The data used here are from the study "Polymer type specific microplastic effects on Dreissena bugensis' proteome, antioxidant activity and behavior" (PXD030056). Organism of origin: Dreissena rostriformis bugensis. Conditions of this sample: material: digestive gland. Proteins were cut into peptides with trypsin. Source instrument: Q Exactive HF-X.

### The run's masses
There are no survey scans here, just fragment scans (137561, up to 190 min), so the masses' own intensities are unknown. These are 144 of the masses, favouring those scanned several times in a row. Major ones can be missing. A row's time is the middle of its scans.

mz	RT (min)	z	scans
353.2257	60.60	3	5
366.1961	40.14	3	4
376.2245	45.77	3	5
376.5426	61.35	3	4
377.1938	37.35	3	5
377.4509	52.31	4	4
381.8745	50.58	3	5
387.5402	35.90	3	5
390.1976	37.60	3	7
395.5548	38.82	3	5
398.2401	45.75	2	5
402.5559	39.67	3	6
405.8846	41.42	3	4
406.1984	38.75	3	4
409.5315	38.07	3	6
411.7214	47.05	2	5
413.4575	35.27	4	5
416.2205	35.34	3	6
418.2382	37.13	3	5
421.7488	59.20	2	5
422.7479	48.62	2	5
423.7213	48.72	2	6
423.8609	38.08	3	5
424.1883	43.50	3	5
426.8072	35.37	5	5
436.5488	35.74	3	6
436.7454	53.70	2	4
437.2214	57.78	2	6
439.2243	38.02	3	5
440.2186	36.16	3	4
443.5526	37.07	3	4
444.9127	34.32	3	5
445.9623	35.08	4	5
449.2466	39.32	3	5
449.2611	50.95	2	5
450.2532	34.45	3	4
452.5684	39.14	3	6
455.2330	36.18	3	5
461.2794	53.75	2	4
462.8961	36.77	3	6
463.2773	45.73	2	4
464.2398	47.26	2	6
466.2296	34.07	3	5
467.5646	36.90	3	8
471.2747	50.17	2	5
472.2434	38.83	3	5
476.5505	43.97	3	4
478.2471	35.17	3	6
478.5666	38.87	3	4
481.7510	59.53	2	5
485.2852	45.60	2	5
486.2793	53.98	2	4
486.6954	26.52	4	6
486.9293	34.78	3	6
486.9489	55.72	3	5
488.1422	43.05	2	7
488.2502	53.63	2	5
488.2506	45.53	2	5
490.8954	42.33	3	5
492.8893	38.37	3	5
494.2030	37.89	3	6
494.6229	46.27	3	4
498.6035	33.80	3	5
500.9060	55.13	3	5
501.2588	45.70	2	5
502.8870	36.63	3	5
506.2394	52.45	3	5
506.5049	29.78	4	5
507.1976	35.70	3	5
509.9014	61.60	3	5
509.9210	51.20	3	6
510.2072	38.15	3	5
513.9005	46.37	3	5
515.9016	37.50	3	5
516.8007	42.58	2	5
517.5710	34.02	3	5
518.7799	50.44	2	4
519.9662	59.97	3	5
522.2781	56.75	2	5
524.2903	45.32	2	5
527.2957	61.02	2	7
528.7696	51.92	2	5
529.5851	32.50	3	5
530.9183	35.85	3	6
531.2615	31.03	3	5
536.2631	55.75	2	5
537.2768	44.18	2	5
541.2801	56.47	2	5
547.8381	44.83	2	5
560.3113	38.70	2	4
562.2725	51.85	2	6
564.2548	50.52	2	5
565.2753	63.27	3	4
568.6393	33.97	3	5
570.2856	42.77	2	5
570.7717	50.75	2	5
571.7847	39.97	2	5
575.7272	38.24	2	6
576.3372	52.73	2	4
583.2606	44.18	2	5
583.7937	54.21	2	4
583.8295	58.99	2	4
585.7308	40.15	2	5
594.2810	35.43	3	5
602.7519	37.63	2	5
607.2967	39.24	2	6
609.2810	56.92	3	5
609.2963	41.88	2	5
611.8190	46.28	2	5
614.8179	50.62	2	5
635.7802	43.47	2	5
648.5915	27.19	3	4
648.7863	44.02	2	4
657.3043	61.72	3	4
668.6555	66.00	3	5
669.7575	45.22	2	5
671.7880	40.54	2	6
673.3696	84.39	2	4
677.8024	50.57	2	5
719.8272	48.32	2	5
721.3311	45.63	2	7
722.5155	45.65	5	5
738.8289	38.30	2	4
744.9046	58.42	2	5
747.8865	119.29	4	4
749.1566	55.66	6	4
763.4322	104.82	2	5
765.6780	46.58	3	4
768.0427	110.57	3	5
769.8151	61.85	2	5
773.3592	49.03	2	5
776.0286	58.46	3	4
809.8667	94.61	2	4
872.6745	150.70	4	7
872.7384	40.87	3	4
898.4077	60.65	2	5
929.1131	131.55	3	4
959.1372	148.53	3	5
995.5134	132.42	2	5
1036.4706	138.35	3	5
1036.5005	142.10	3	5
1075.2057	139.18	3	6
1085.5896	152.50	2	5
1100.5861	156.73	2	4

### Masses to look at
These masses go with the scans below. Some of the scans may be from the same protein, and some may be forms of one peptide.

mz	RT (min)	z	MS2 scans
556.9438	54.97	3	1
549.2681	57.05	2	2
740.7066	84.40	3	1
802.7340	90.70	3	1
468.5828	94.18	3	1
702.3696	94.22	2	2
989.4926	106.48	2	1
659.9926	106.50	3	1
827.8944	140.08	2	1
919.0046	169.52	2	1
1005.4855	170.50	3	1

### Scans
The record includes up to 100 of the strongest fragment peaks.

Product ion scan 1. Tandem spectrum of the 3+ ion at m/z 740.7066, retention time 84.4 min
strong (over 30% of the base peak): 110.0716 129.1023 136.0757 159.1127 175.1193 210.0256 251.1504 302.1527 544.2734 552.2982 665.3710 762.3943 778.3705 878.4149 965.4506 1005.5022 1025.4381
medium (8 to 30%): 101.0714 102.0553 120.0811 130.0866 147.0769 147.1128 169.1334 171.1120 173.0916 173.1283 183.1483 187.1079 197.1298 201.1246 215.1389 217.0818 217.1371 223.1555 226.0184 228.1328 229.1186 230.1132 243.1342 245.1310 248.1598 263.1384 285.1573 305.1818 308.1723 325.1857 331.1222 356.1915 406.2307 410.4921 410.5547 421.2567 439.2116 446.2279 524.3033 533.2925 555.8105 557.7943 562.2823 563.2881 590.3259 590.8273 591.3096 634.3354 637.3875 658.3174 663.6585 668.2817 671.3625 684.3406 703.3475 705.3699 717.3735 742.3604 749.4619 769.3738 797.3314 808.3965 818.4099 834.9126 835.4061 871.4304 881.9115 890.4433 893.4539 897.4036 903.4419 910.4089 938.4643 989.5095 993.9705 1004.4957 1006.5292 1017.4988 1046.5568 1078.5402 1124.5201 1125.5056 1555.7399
Interpreted peaks:
147.1128: y1
248.1598: y2
305.1818: y3
406.2307: y4
684.3406: y6
878.4149: y8
965.4506: y9
1078.5402: y10
1555.7399: y15
778.3705: y15++
834.9126: y16++
903.4419: y17++
245.1310: b2
302.1527: b3
552.2982: b5
665.3710: b6
1005.5022: b10
129.1023: y1-H2O
130.0866: y1-NH3
769.3738: y15-H2O++
217.1371: a2
524.3033: a5
637.3875: a6
308.1723: int. GLH
421.2567: int. GLHL
439.2116: int. MGLH
102.0553: immonium E
110.0716: immonium H
120.0811: immonium F
Best hit: IMGLHLPEGGHLSHGFMTGTK, very strong
From: Serine hydroxymethyltransferase (DPMN_026357, A0A9D4RE75, Dreissena polymorpha)

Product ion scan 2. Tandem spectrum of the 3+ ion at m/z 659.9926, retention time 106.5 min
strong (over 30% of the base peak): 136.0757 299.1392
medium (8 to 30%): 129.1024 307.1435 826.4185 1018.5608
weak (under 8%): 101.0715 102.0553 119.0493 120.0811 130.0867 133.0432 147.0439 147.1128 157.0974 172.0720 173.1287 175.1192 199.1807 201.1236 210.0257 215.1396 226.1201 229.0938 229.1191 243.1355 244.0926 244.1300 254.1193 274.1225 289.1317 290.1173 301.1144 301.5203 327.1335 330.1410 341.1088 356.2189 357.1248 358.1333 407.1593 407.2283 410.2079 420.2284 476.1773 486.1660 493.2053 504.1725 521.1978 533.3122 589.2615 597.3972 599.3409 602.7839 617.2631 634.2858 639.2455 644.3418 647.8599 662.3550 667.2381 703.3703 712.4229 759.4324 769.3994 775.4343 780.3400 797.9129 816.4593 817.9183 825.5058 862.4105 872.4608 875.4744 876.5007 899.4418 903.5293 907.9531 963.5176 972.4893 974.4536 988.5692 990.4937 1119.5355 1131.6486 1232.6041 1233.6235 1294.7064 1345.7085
Interpreted peaks:
147.1128: y1
307.1435: y2
420.2284: y3
533.3122: y4
662.3550: y5
775.4343: y6
903.5293: y7
1018.5608: y8
1131.6486: y9
1294.7064: y10
647.8599: y10++
769.3994: y12++
797.9129: y13++
826.4185: y14++
907.9531: y15++
327.1335: b2
129.1024: y1-H2O
130.0867: y1-NH3
289.1317: y2-H2O
290.1173: y2-NH3
644.3418: y5-H2O
703.3703: y11-H2O++
899.4418: y15-NH3++
667.2381: b6-NH3
299.1392: a2
172.0720: int. GN
201.1236: int. ID-CO
215.1396: int. IE-CO
229.0938: int. GGN
229.1191: int. ID
243.1355: int. IE
244.0926: int. NE
244.1300: int. DK
274.1225: int. LC[+57.0215]
301.1144: int. GNE
356.2189: int. IEL
358.1333: int. GGNE
407.1593: int. NEY
102.0553: immonium E
133.0432: immonium C(cam)
136.0757: immonium Y
Best hit: YYGGNEYIDKIELLC[+57.0215]K, very strong
From: Serine hydroxymethyltransferase (DPMN_026357, A0A9D4RE75, Dreissena polymorpha)

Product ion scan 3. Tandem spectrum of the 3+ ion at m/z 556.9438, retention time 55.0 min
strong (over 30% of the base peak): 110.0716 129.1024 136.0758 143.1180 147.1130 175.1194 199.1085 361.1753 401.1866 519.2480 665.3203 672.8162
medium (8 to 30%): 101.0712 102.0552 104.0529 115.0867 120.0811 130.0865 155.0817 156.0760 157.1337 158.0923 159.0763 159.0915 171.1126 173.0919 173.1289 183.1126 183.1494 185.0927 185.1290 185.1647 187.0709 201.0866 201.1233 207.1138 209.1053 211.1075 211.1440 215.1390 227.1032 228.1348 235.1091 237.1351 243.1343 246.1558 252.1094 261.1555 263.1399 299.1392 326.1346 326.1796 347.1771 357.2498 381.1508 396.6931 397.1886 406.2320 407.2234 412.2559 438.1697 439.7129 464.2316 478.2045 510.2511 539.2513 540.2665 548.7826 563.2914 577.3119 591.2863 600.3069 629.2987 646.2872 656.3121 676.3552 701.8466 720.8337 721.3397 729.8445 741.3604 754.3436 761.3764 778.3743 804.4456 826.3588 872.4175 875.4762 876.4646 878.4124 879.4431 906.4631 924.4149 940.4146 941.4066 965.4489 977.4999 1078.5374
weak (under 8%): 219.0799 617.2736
Compared with scan 1, this peptide measures about 551.29 Da lighter. Recurring here: that scan's y1, y4, y8, y9, y10 and y15++.
Interpreted peaks:
147.1130: y1
406.2320: y4
741.3604: y7
878.4124: y8
439.7129: y8++
965.4489: y9
1078.5374: y10
665.3203: y13++
729.8445: y14++
778.3743: y15++
519.2480: y15+++
211.1440: b2
591.2863: b6
129.1024: y1-H2O
130.0865: y1-NH3
656.3121: y13-H2O++
720.8337: y14-H2O++
721.3397: y14-NH3++
183.1494: a2
563.2914: a6
252.1094: int. GGH
381.1508: int. EGGH
478.2045: int. PEGGH
102.0552: immonium E
104.0529: immonium M
110.0716: immonium H
120.0811: immonium F
Best hit: LPEGGHLSHGFMTGTK, very strong
From: Serine hydroxymethyltransferase (DPMN_026357, A0A9D4RE75, Dreissena polymorpha)

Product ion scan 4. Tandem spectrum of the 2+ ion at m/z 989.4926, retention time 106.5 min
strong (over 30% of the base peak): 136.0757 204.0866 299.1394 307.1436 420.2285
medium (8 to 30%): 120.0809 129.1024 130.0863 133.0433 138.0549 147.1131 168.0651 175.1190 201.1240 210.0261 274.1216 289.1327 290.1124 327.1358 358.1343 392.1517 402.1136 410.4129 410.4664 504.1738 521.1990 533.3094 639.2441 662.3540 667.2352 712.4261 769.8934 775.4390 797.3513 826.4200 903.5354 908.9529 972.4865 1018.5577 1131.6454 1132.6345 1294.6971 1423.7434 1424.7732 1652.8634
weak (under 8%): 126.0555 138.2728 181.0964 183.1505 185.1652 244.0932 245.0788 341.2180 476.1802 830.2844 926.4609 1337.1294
The same neutral mass as scan 2, at another charge and at about the same time. Recurring here: scan 2's y4, y5, y6, y7, y8, y9, y10 and y14++.
Interpreted peaks:
147.1131: y1
307.1436: y2
420.2285: y3
533.3094: y4
662.3540: y5
775.4390: y6
903.5354: y7
1018.5577: y8
1131.6454: y9
1294.6971: y10
1423.7434: y11
826.4200: y14++
327.1358: b2
129.1024: y1-H2O
130.0863: y1-NH3
289.1327: y2-H2O
290.1124: y2-NH3
667.2352: b6-NH3
299.1394: a2
244.0932: int. NE
274.1216: int. LC[+57.0215]
358.1343: int. GGNE
133.0433: immonium C(cam)
136.0757: immonium Y
Best hit: YYGGNEYIDKIELLC[+57.0215]K, strong
From: Serine hydroxymethyltransferase (DPMN_026357, A0A9D4RE75, Dreissena polymorpha)

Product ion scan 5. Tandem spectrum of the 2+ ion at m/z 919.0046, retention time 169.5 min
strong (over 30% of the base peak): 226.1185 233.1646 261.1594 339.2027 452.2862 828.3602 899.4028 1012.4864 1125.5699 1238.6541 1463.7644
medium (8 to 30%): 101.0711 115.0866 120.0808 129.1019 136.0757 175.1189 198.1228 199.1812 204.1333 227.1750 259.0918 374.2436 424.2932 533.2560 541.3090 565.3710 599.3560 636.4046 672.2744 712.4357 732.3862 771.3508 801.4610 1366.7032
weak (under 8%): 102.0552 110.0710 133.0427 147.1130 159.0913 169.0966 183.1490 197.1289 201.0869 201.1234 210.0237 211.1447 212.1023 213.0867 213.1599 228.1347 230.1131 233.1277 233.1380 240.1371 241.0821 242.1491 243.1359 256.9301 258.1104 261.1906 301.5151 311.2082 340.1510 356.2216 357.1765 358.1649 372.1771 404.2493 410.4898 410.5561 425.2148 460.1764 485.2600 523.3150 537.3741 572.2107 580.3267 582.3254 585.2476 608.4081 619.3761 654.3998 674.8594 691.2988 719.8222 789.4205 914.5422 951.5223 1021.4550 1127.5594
Interpreted peaks:
175.1189: y1
425.2148: y3
585.2476: y4
672.2744: y5
771.3508: y6
828.3602: y7
899.4028: y8
1012.4864: y9
1125.5699: y10
1238.6541: y11
1366.7032: y12
1463.7644: y13
732.3862: y13++
261.1594: b2
374.2436: b3
599.3560: b5
712.4357: b6
674.8594: y12-H2O++
582.3254: b5-NH3
233.1646: a2
183.1490: int. LP-CO
198.1228: int. PQ-CO
199.1812: int. II-CO
211.1447: int. LP
226.1185: int. PQ
227.1750: int. II
228.1347: int. AGV
242.1491: int. QI
339.2027: int. LPQ
452.2862: int. LPQI
565.3710: int. PQIII
636.4046: int. PQIIIA
101.0711: immonium Q
120.0808: immonium F
133.0427: immonium C(cam)
136.0757: immonium Y
Best hit: LFLPQIIIAGVSC[+57.0215]YSR, very strong
From: Serine hydroxymethyltransferase (DPMN_026357, A0A9D4RE75, Dreissena polymorpha)

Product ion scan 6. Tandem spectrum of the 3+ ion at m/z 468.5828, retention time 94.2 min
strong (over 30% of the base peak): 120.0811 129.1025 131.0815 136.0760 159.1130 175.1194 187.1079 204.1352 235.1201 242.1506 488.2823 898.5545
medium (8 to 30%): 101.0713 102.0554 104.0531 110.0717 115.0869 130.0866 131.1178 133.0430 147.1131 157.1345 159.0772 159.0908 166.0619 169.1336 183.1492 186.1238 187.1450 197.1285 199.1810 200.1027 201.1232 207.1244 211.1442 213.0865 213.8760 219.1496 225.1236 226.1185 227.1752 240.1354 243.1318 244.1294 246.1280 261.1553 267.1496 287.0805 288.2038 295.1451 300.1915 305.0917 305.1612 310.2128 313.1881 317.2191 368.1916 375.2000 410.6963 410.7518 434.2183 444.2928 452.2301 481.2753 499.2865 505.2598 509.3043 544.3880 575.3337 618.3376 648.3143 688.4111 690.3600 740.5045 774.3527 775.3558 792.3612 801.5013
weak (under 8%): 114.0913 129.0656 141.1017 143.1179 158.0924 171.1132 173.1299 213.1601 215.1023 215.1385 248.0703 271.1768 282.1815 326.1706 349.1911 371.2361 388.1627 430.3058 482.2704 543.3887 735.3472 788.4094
Interpreted peaks:
147.1131: y1
261.1553: y2
131.0815: y2++
375.2000: y3
488.2823: y4
648.3143: y5
735.3472: y6
792.3612: y7
187.1079: b2
300.1915: b3
499.2865: b5
129.1025: y1-H2O
130.0866: y1-NH3
244.1294: y2-NH3
774.3527: y7-H2O
282.1815: b3-H2O
481.2753: b5-H2O
159.1130: a2
242.1506: int. ALG
287.0805: int. GSC[+57.0215]-H2O
305.0917: int. GSC[+57.0215]
313.1881: int. LQA
388.1627: int. C[+57.0215]LN
101.0713: immonium Q
133.0430: immonium C(cam)
Best hit: SVLQALGSC[+57.0215]LNNK, very strong
From: Serine hydroxymethyltransferase (DPMN_026357, A0A9D4RE75, Dreissena polymorpha)

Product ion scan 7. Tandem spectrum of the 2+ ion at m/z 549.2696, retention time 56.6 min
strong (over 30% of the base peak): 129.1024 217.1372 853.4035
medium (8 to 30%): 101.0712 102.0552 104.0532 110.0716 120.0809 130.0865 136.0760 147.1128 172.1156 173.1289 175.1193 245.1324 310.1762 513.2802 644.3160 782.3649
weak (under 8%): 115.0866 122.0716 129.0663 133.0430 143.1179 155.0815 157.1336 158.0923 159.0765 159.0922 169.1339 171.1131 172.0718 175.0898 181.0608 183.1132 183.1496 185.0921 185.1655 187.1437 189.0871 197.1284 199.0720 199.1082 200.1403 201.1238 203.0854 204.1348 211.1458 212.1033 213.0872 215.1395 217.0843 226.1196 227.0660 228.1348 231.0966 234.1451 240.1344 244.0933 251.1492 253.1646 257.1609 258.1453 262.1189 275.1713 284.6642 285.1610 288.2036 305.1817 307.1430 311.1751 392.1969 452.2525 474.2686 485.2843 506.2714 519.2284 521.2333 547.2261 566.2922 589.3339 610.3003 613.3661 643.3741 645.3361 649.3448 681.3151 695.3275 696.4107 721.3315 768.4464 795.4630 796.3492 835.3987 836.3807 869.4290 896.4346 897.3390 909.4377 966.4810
Interpreted peaks:
147.1128: y1
234.1451: y2
305.1817: y3
452.2525: y4
566.2922: y5
695.3275: y6
782.3649: y7
853.4035: y8
966.4810: y9
245.1324: b2
129.1024: y1-H2O
130.0865: y1-NH3
835.3987: y8-H2O
836.3807: y8-NH3
217.1372: a2
102.0552: immonium E
104.0532: immonium M
120.0809: immonium F
Best hit: MIASENFASK, very strong
From: Serine hydroxymethyltransferase (DPMN_026357, A0A9D4RE75, Dreissena polymorpha)

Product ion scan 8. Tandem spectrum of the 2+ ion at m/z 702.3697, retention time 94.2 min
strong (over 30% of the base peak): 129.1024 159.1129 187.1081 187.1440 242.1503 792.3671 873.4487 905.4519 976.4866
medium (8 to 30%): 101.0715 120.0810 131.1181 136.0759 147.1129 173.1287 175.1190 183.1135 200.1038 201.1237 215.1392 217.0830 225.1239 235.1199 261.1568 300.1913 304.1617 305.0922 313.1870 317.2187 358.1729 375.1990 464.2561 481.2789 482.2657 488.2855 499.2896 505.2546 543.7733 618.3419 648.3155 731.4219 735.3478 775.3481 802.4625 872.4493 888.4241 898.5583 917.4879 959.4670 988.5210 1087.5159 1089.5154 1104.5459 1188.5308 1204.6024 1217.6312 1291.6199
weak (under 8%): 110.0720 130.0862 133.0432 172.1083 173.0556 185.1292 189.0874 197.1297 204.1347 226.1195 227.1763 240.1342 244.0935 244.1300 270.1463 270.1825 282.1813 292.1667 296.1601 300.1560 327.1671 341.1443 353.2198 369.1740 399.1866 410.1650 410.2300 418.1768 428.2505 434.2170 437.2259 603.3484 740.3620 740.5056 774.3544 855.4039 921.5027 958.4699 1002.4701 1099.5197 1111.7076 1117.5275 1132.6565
Same neutral mass as scan 6, at another charge and at about the same time. Shared peaks include scan 6's b5, y1, y2, y3, y4, y5, y6 and y7.
Interpreted peaks:
147.1129: y1
261.1568: y2
375.1990: y3
488.2855: y4
648.3155: y5
735.3478: y6
792.3671: y7
905.4519: y8
976.4866: y9
1104.5459: y10
1217.6312: y11
187.1081: b2
300.1913: b3
428.2505: b4
499.2896: b5
129.1024: y1-H2O
130.0862: y1-NH3
244.1300: y2-NH3
358.1729: y3-NH3
774.3544: y7-H2O
775.3481: y7-NH3
888.4241: y8-NH3
958.4699: y9-H2O
959.4670: y9-NH3
1087.5159: y10-NH3
543.7733: y10-H2O++
282.1813: b3-H2O
481.2789: b5-H2O
482.2657: b5-NH3
159.1129: a2
172.1083: int. QA-CO
185.1292: int. AL
200.1038: int. QA
242.1503: int. LQ
305.0922: int. GSC[+57.0215]
313.1870: int. LQA
418.1768: int. LGSC[+57.0215]
101.0715: immonium Q
133.0432: immonium C(cam)
Best hit: SVLQALGSC[+57.0215]LNNK, very strong
From: Serine hydroxymethyltransferase (DPMN_026357, A0A9D4RE75, Dreissena polymorpha)

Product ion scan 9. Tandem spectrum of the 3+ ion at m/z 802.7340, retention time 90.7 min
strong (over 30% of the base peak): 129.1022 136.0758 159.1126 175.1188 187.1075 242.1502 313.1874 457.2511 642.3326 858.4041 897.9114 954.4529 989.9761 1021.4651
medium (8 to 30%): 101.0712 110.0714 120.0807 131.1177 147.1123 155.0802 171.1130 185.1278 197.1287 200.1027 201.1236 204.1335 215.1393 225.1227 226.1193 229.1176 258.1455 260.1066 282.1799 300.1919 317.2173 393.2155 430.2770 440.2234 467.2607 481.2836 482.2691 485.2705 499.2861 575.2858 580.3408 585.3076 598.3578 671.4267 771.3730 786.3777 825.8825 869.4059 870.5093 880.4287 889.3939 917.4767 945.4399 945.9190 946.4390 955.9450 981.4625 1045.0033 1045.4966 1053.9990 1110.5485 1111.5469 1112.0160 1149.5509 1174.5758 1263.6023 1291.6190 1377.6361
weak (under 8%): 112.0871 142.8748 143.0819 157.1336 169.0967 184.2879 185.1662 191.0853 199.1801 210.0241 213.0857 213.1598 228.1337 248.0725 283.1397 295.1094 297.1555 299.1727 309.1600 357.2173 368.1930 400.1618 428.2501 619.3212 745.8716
Compared with scan 6, this peptide measures about 1002.45 Da heavier. Recurring here: that scan's b2, b3 and b5. Shifted by that mass: scan 6's y1 to 1149.5509 (y10 here), y2 to 1263.6023 (y11 here), y3 to 1377.6361 (y12 here).
Interpreted peaks:
175.1188: y1
457.2511: y4
585.3076: y5
642.3326: y6
771.3730: y7
858.4041: y8
1021.4651: y9
1149.5509: y10
575.2858: y10++
1263.6023: y11
1377.6361: y12
745.8716: y13++
825.8825: y14++
869.4059: y15++
897.9114: y16++
954.4529: y17++
989.9761: y18++
1053.9990: y19++
1110.5485: y20++
187.1075: b2
300.1919: b3
428.2501: b4
499.2861: b5
440.2234: y4-NH3
889.3939: y16-NH3++
945.4399: y17-H2O++
981.4625: y18-NH3++
1045.0033: y19-H2O++
1045.4966: y19-NH3++
169.0967: b2-H2O
282.1799: b3-H2O
159.1126: a2
155.0802: int. PG
157.1336: int. AL-CO
171.1130: int. LG
185.1278: int. AL
185.1662: int. VL-CO
200.1027: int. QA
213.1598: int. VL
226.1193: int. QP
228.1337: int. LN
242.1502: int. LQ
258.1455: int. LGS
283.1397: int. GQP
313.1874: int. LQA
101.0712: immonium Q
112.0871: immonium R-NH3
136.0758: immonium Y
Best hit: SVLQALGSC[+57.0215]LNNKYSEGQPGQR, very strong
From: Serine hydroxymethyltransferase (DPMN_026357, A0A9D4RE75, Dreissena polymorpha)

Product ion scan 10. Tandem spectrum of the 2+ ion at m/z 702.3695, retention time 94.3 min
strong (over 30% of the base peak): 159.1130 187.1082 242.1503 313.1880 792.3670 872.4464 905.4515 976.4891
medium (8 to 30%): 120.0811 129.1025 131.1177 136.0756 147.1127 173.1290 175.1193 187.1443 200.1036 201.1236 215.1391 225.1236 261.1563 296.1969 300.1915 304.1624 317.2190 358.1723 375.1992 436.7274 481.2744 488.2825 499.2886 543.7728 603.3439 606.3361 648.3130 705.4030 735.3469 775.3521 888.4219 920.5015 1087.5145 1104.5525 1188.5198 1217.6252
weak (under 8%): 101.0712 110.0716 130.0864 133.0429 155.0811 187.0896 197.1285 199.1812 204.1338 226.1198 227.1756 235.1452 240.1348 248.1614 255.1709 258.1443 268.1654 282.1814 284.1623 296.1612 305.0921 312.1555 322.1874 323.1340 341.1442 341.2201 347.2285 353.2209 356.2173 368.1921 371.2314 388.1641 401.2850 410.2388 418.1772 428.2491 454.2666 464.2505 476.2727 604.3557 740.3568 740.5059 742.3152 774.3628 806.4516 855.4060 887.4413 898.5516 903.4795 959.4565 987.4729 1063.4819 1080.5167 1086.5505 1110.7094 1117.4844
The same precursor as scan 8 and at about the same time. Shared peaks include scan 8's y4, y5, y6, y7, y8, y9, y10 and y11.
Interpreted peaks:
147.1127: y1
261.1563: y2
375.1992: y3
488.2825: y4
648.3130: y5
735.3469: y6
792.3670: y7
905.4515: y8
976.4891: y9
1104.5525: y10
1217.6252: y11
187.1082: b2
300.1915: b3
428.2491: b4
499.2886: b5
129.1025: y1-H2O
130.0864: y1-NH3
358.1723: y3-NH3
774.3628: y7-H2O
887.4413: y8-H2O
888.4219: y8-NH3
959.4565: y9-NH3
1087.5145: y10-NH3
543.7728: y10-H2O++
282.1814: b3-H2O
410.2388: b4-H2O
481.2744: b5-H2O
159.1130: a2
200.1036: int. QA
240.1348: int. LGS-H2O
242.1503: int. LQ
258.1443: int. LGS
305.0921: int. GSC[+57.0215]
313.1880: int. LQA
341.2201: int. VLQ
388.1641: int. C[+57.0215]LN
418.1772: int. LGSC[+57.0215]
101.0712: immonium Q
133.0429: immonium C(cam)
Best hit: SVLQALGSC[+57.0215]LNNK, very strong
From: Serine hydroxymethyltransferase (DPMN_026357, A0A9D4RE75, Dreissena polymorpha)

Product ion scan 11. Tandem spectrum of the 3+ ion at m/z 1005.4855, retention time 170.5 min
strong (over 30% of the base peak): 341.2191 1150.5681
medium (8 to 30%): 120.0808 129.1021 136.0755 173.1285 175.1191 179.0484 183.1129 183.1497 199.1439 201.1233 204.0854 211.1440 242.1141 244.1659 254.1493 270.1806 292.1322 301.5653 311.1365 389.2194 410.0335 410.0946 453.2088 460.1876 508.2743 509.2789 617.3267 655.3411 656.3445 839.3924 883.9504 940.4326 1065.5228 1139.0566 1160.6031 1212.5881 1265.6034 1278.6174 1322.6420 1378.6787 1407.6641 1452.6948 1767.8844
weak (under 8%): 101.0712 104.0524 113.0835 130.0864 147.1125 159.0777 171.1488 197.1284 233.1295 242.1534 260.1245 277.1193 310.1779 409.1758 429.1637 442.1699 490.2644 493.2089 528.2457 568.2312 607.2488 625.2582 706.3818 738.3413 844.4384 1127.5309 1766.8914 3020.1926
Interpreted peaks:
175.1191: y1
453.2088: y3
568.2312: y4
839.3924: y7
940.4326: y8
1150.5681: y10
1265.6034: y11
1378.6787: y12
1766.8914: y15
883.9504: y15++
1065.5228: y18++
1139.0566: y19++
1212.5881: y20++
1407.6641: y24++
201.1233: b2
738.3413: b7
183.1129: b2-H2O
254.1493: b3-H2O
173.1285: a2
244.1659: a3
159.0777: int. SA
183.1497: int. PL-CO
211.1440: int. PL
242.1141: int. SAT-H2O
260.1245: int. SAT
277.1193: int. FE
389.2194: int. PYK
617.3267: int. PYKLD
104.0524: immonium M
120.0808: immonium F
136.0755: immonium Y
1767.8844: y15 iso1
Best hit: ISATSMFFESFPYKLDPLTGTIDYDR, very strong
From: Serine hydroxymethyltransferase (DPMN_026357, A0A9D4RE75, Dreissena polymorpha)

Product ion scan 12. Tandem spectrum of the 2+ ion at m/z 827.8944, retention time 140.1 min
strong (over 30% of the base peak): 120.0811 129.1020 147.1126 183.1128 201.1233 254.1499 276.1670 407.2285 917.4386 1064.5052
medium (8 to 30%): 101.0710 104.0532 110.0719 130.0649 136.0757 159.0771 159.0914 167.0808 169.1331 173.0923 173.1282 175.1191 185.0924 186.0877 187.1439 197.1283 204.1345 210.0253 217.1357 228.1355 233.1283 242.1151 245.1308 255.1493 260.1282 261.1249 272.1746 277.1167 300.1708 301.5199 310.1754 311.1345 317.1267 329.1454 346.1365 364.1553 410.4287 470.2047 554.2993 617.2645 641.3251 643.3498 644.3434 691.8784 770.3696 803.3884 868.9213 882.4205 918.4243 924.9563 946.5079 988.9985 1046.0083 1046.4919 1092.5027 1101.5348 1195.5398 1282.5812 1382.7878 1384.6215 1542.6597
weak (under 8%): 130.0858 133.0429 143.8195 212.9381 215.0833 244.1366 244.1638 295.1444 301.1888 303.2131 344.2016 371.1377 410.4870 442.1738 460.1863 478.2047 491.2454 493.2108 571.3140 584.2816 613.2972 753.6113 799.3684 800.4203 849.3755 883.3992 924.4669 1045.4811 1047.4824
Interpreted peaks:
147.1126: y1
310.1754: y2
407.2285: y3
554.2993: y4
641.3251: y5
770.3696: y6
917.4386: y7
1064.5052: y8
1195.5398: y9
1282.5812: y10
201.1233: b2
129.1020: y1-H2O
130.0858: y1-NH3
1046.4919: y8-H2O
1047.4824: y8-NH3
183.1128: b2-H2O
254.1499: b3-H2O
173.1282: a2
244.1638: a3
104.0532: immonium M
120.0811: immonium F
136.0757: immonium Y
Best hit: ISATSMFFESFPYK, very strong
From: Serine hydroxymethyltransferase (DPMN_026357, A0A9D4RE75, Dreissena polymorpha)

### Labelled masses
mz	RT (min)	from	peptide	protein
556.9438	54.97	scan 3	LPEGGHLSHGFMTGTK	Serine hydroxymethyltransferase (A0A9D4RE75)
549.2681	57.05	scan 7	MIASENFASK	Serine hydroxymethyltransferase (A0A9D4RE75)
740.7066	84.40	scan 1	IMGLHLPEGGHLSHGFMTGTK	Serine hydroxymethyltransferase (A0A9D4RE75)
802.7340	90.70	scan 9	SVLQALGSC[+57.0215]LNNKYSEGQPGQR	Serine hydroxymethyltransferase (A0A9D4RE75)
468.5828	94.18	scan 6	SVLQALGSC[+57.0215]LNNK	Serine hydroxymethyltransferase (A0A9D4RE75)
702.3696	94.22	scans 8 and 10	SVLQALGSC[+57.0215]LNNK	Serine hydroxymethyltransferase (A0A9D4RE75)
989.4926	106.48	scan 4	YYGGNEYIDKIELLC[+57.0215]K	Serine hydroxymethyltransferase (A0A9D4RE75)
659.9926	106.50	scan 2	YYGGNEYIDKIELLC[+57.0215]K	Serine hydroxymethyltransferase (A0A9D4RE75)
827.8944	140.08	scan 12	ISATSMFFESFPYK	Serine hydroxymethyltransferase (A0A9D4RE75)
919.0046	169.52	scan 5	LFLPQIIIAGVSC[+57.0215]YSR	Serine hydroxymethyltransferase (A0A9D4RE75)
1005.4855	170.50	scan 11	ISATSMFFESFPYKLDPLTGTIDYDR	Serine hydroxymethyltransferase (A0A9D4RE75)

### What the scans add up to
- Scans 1, 2, 3, 4, 5, 6, 7, 8, 9, 10, 11 and 12: 9 peptides of Serine hydroxymethyltransferase (DPMN_026357, A0A9D4RE75, Dreissena polymorpha). These scans cover residues 49-96, 137-157, 159-184 and 191-206 of its 480 residues.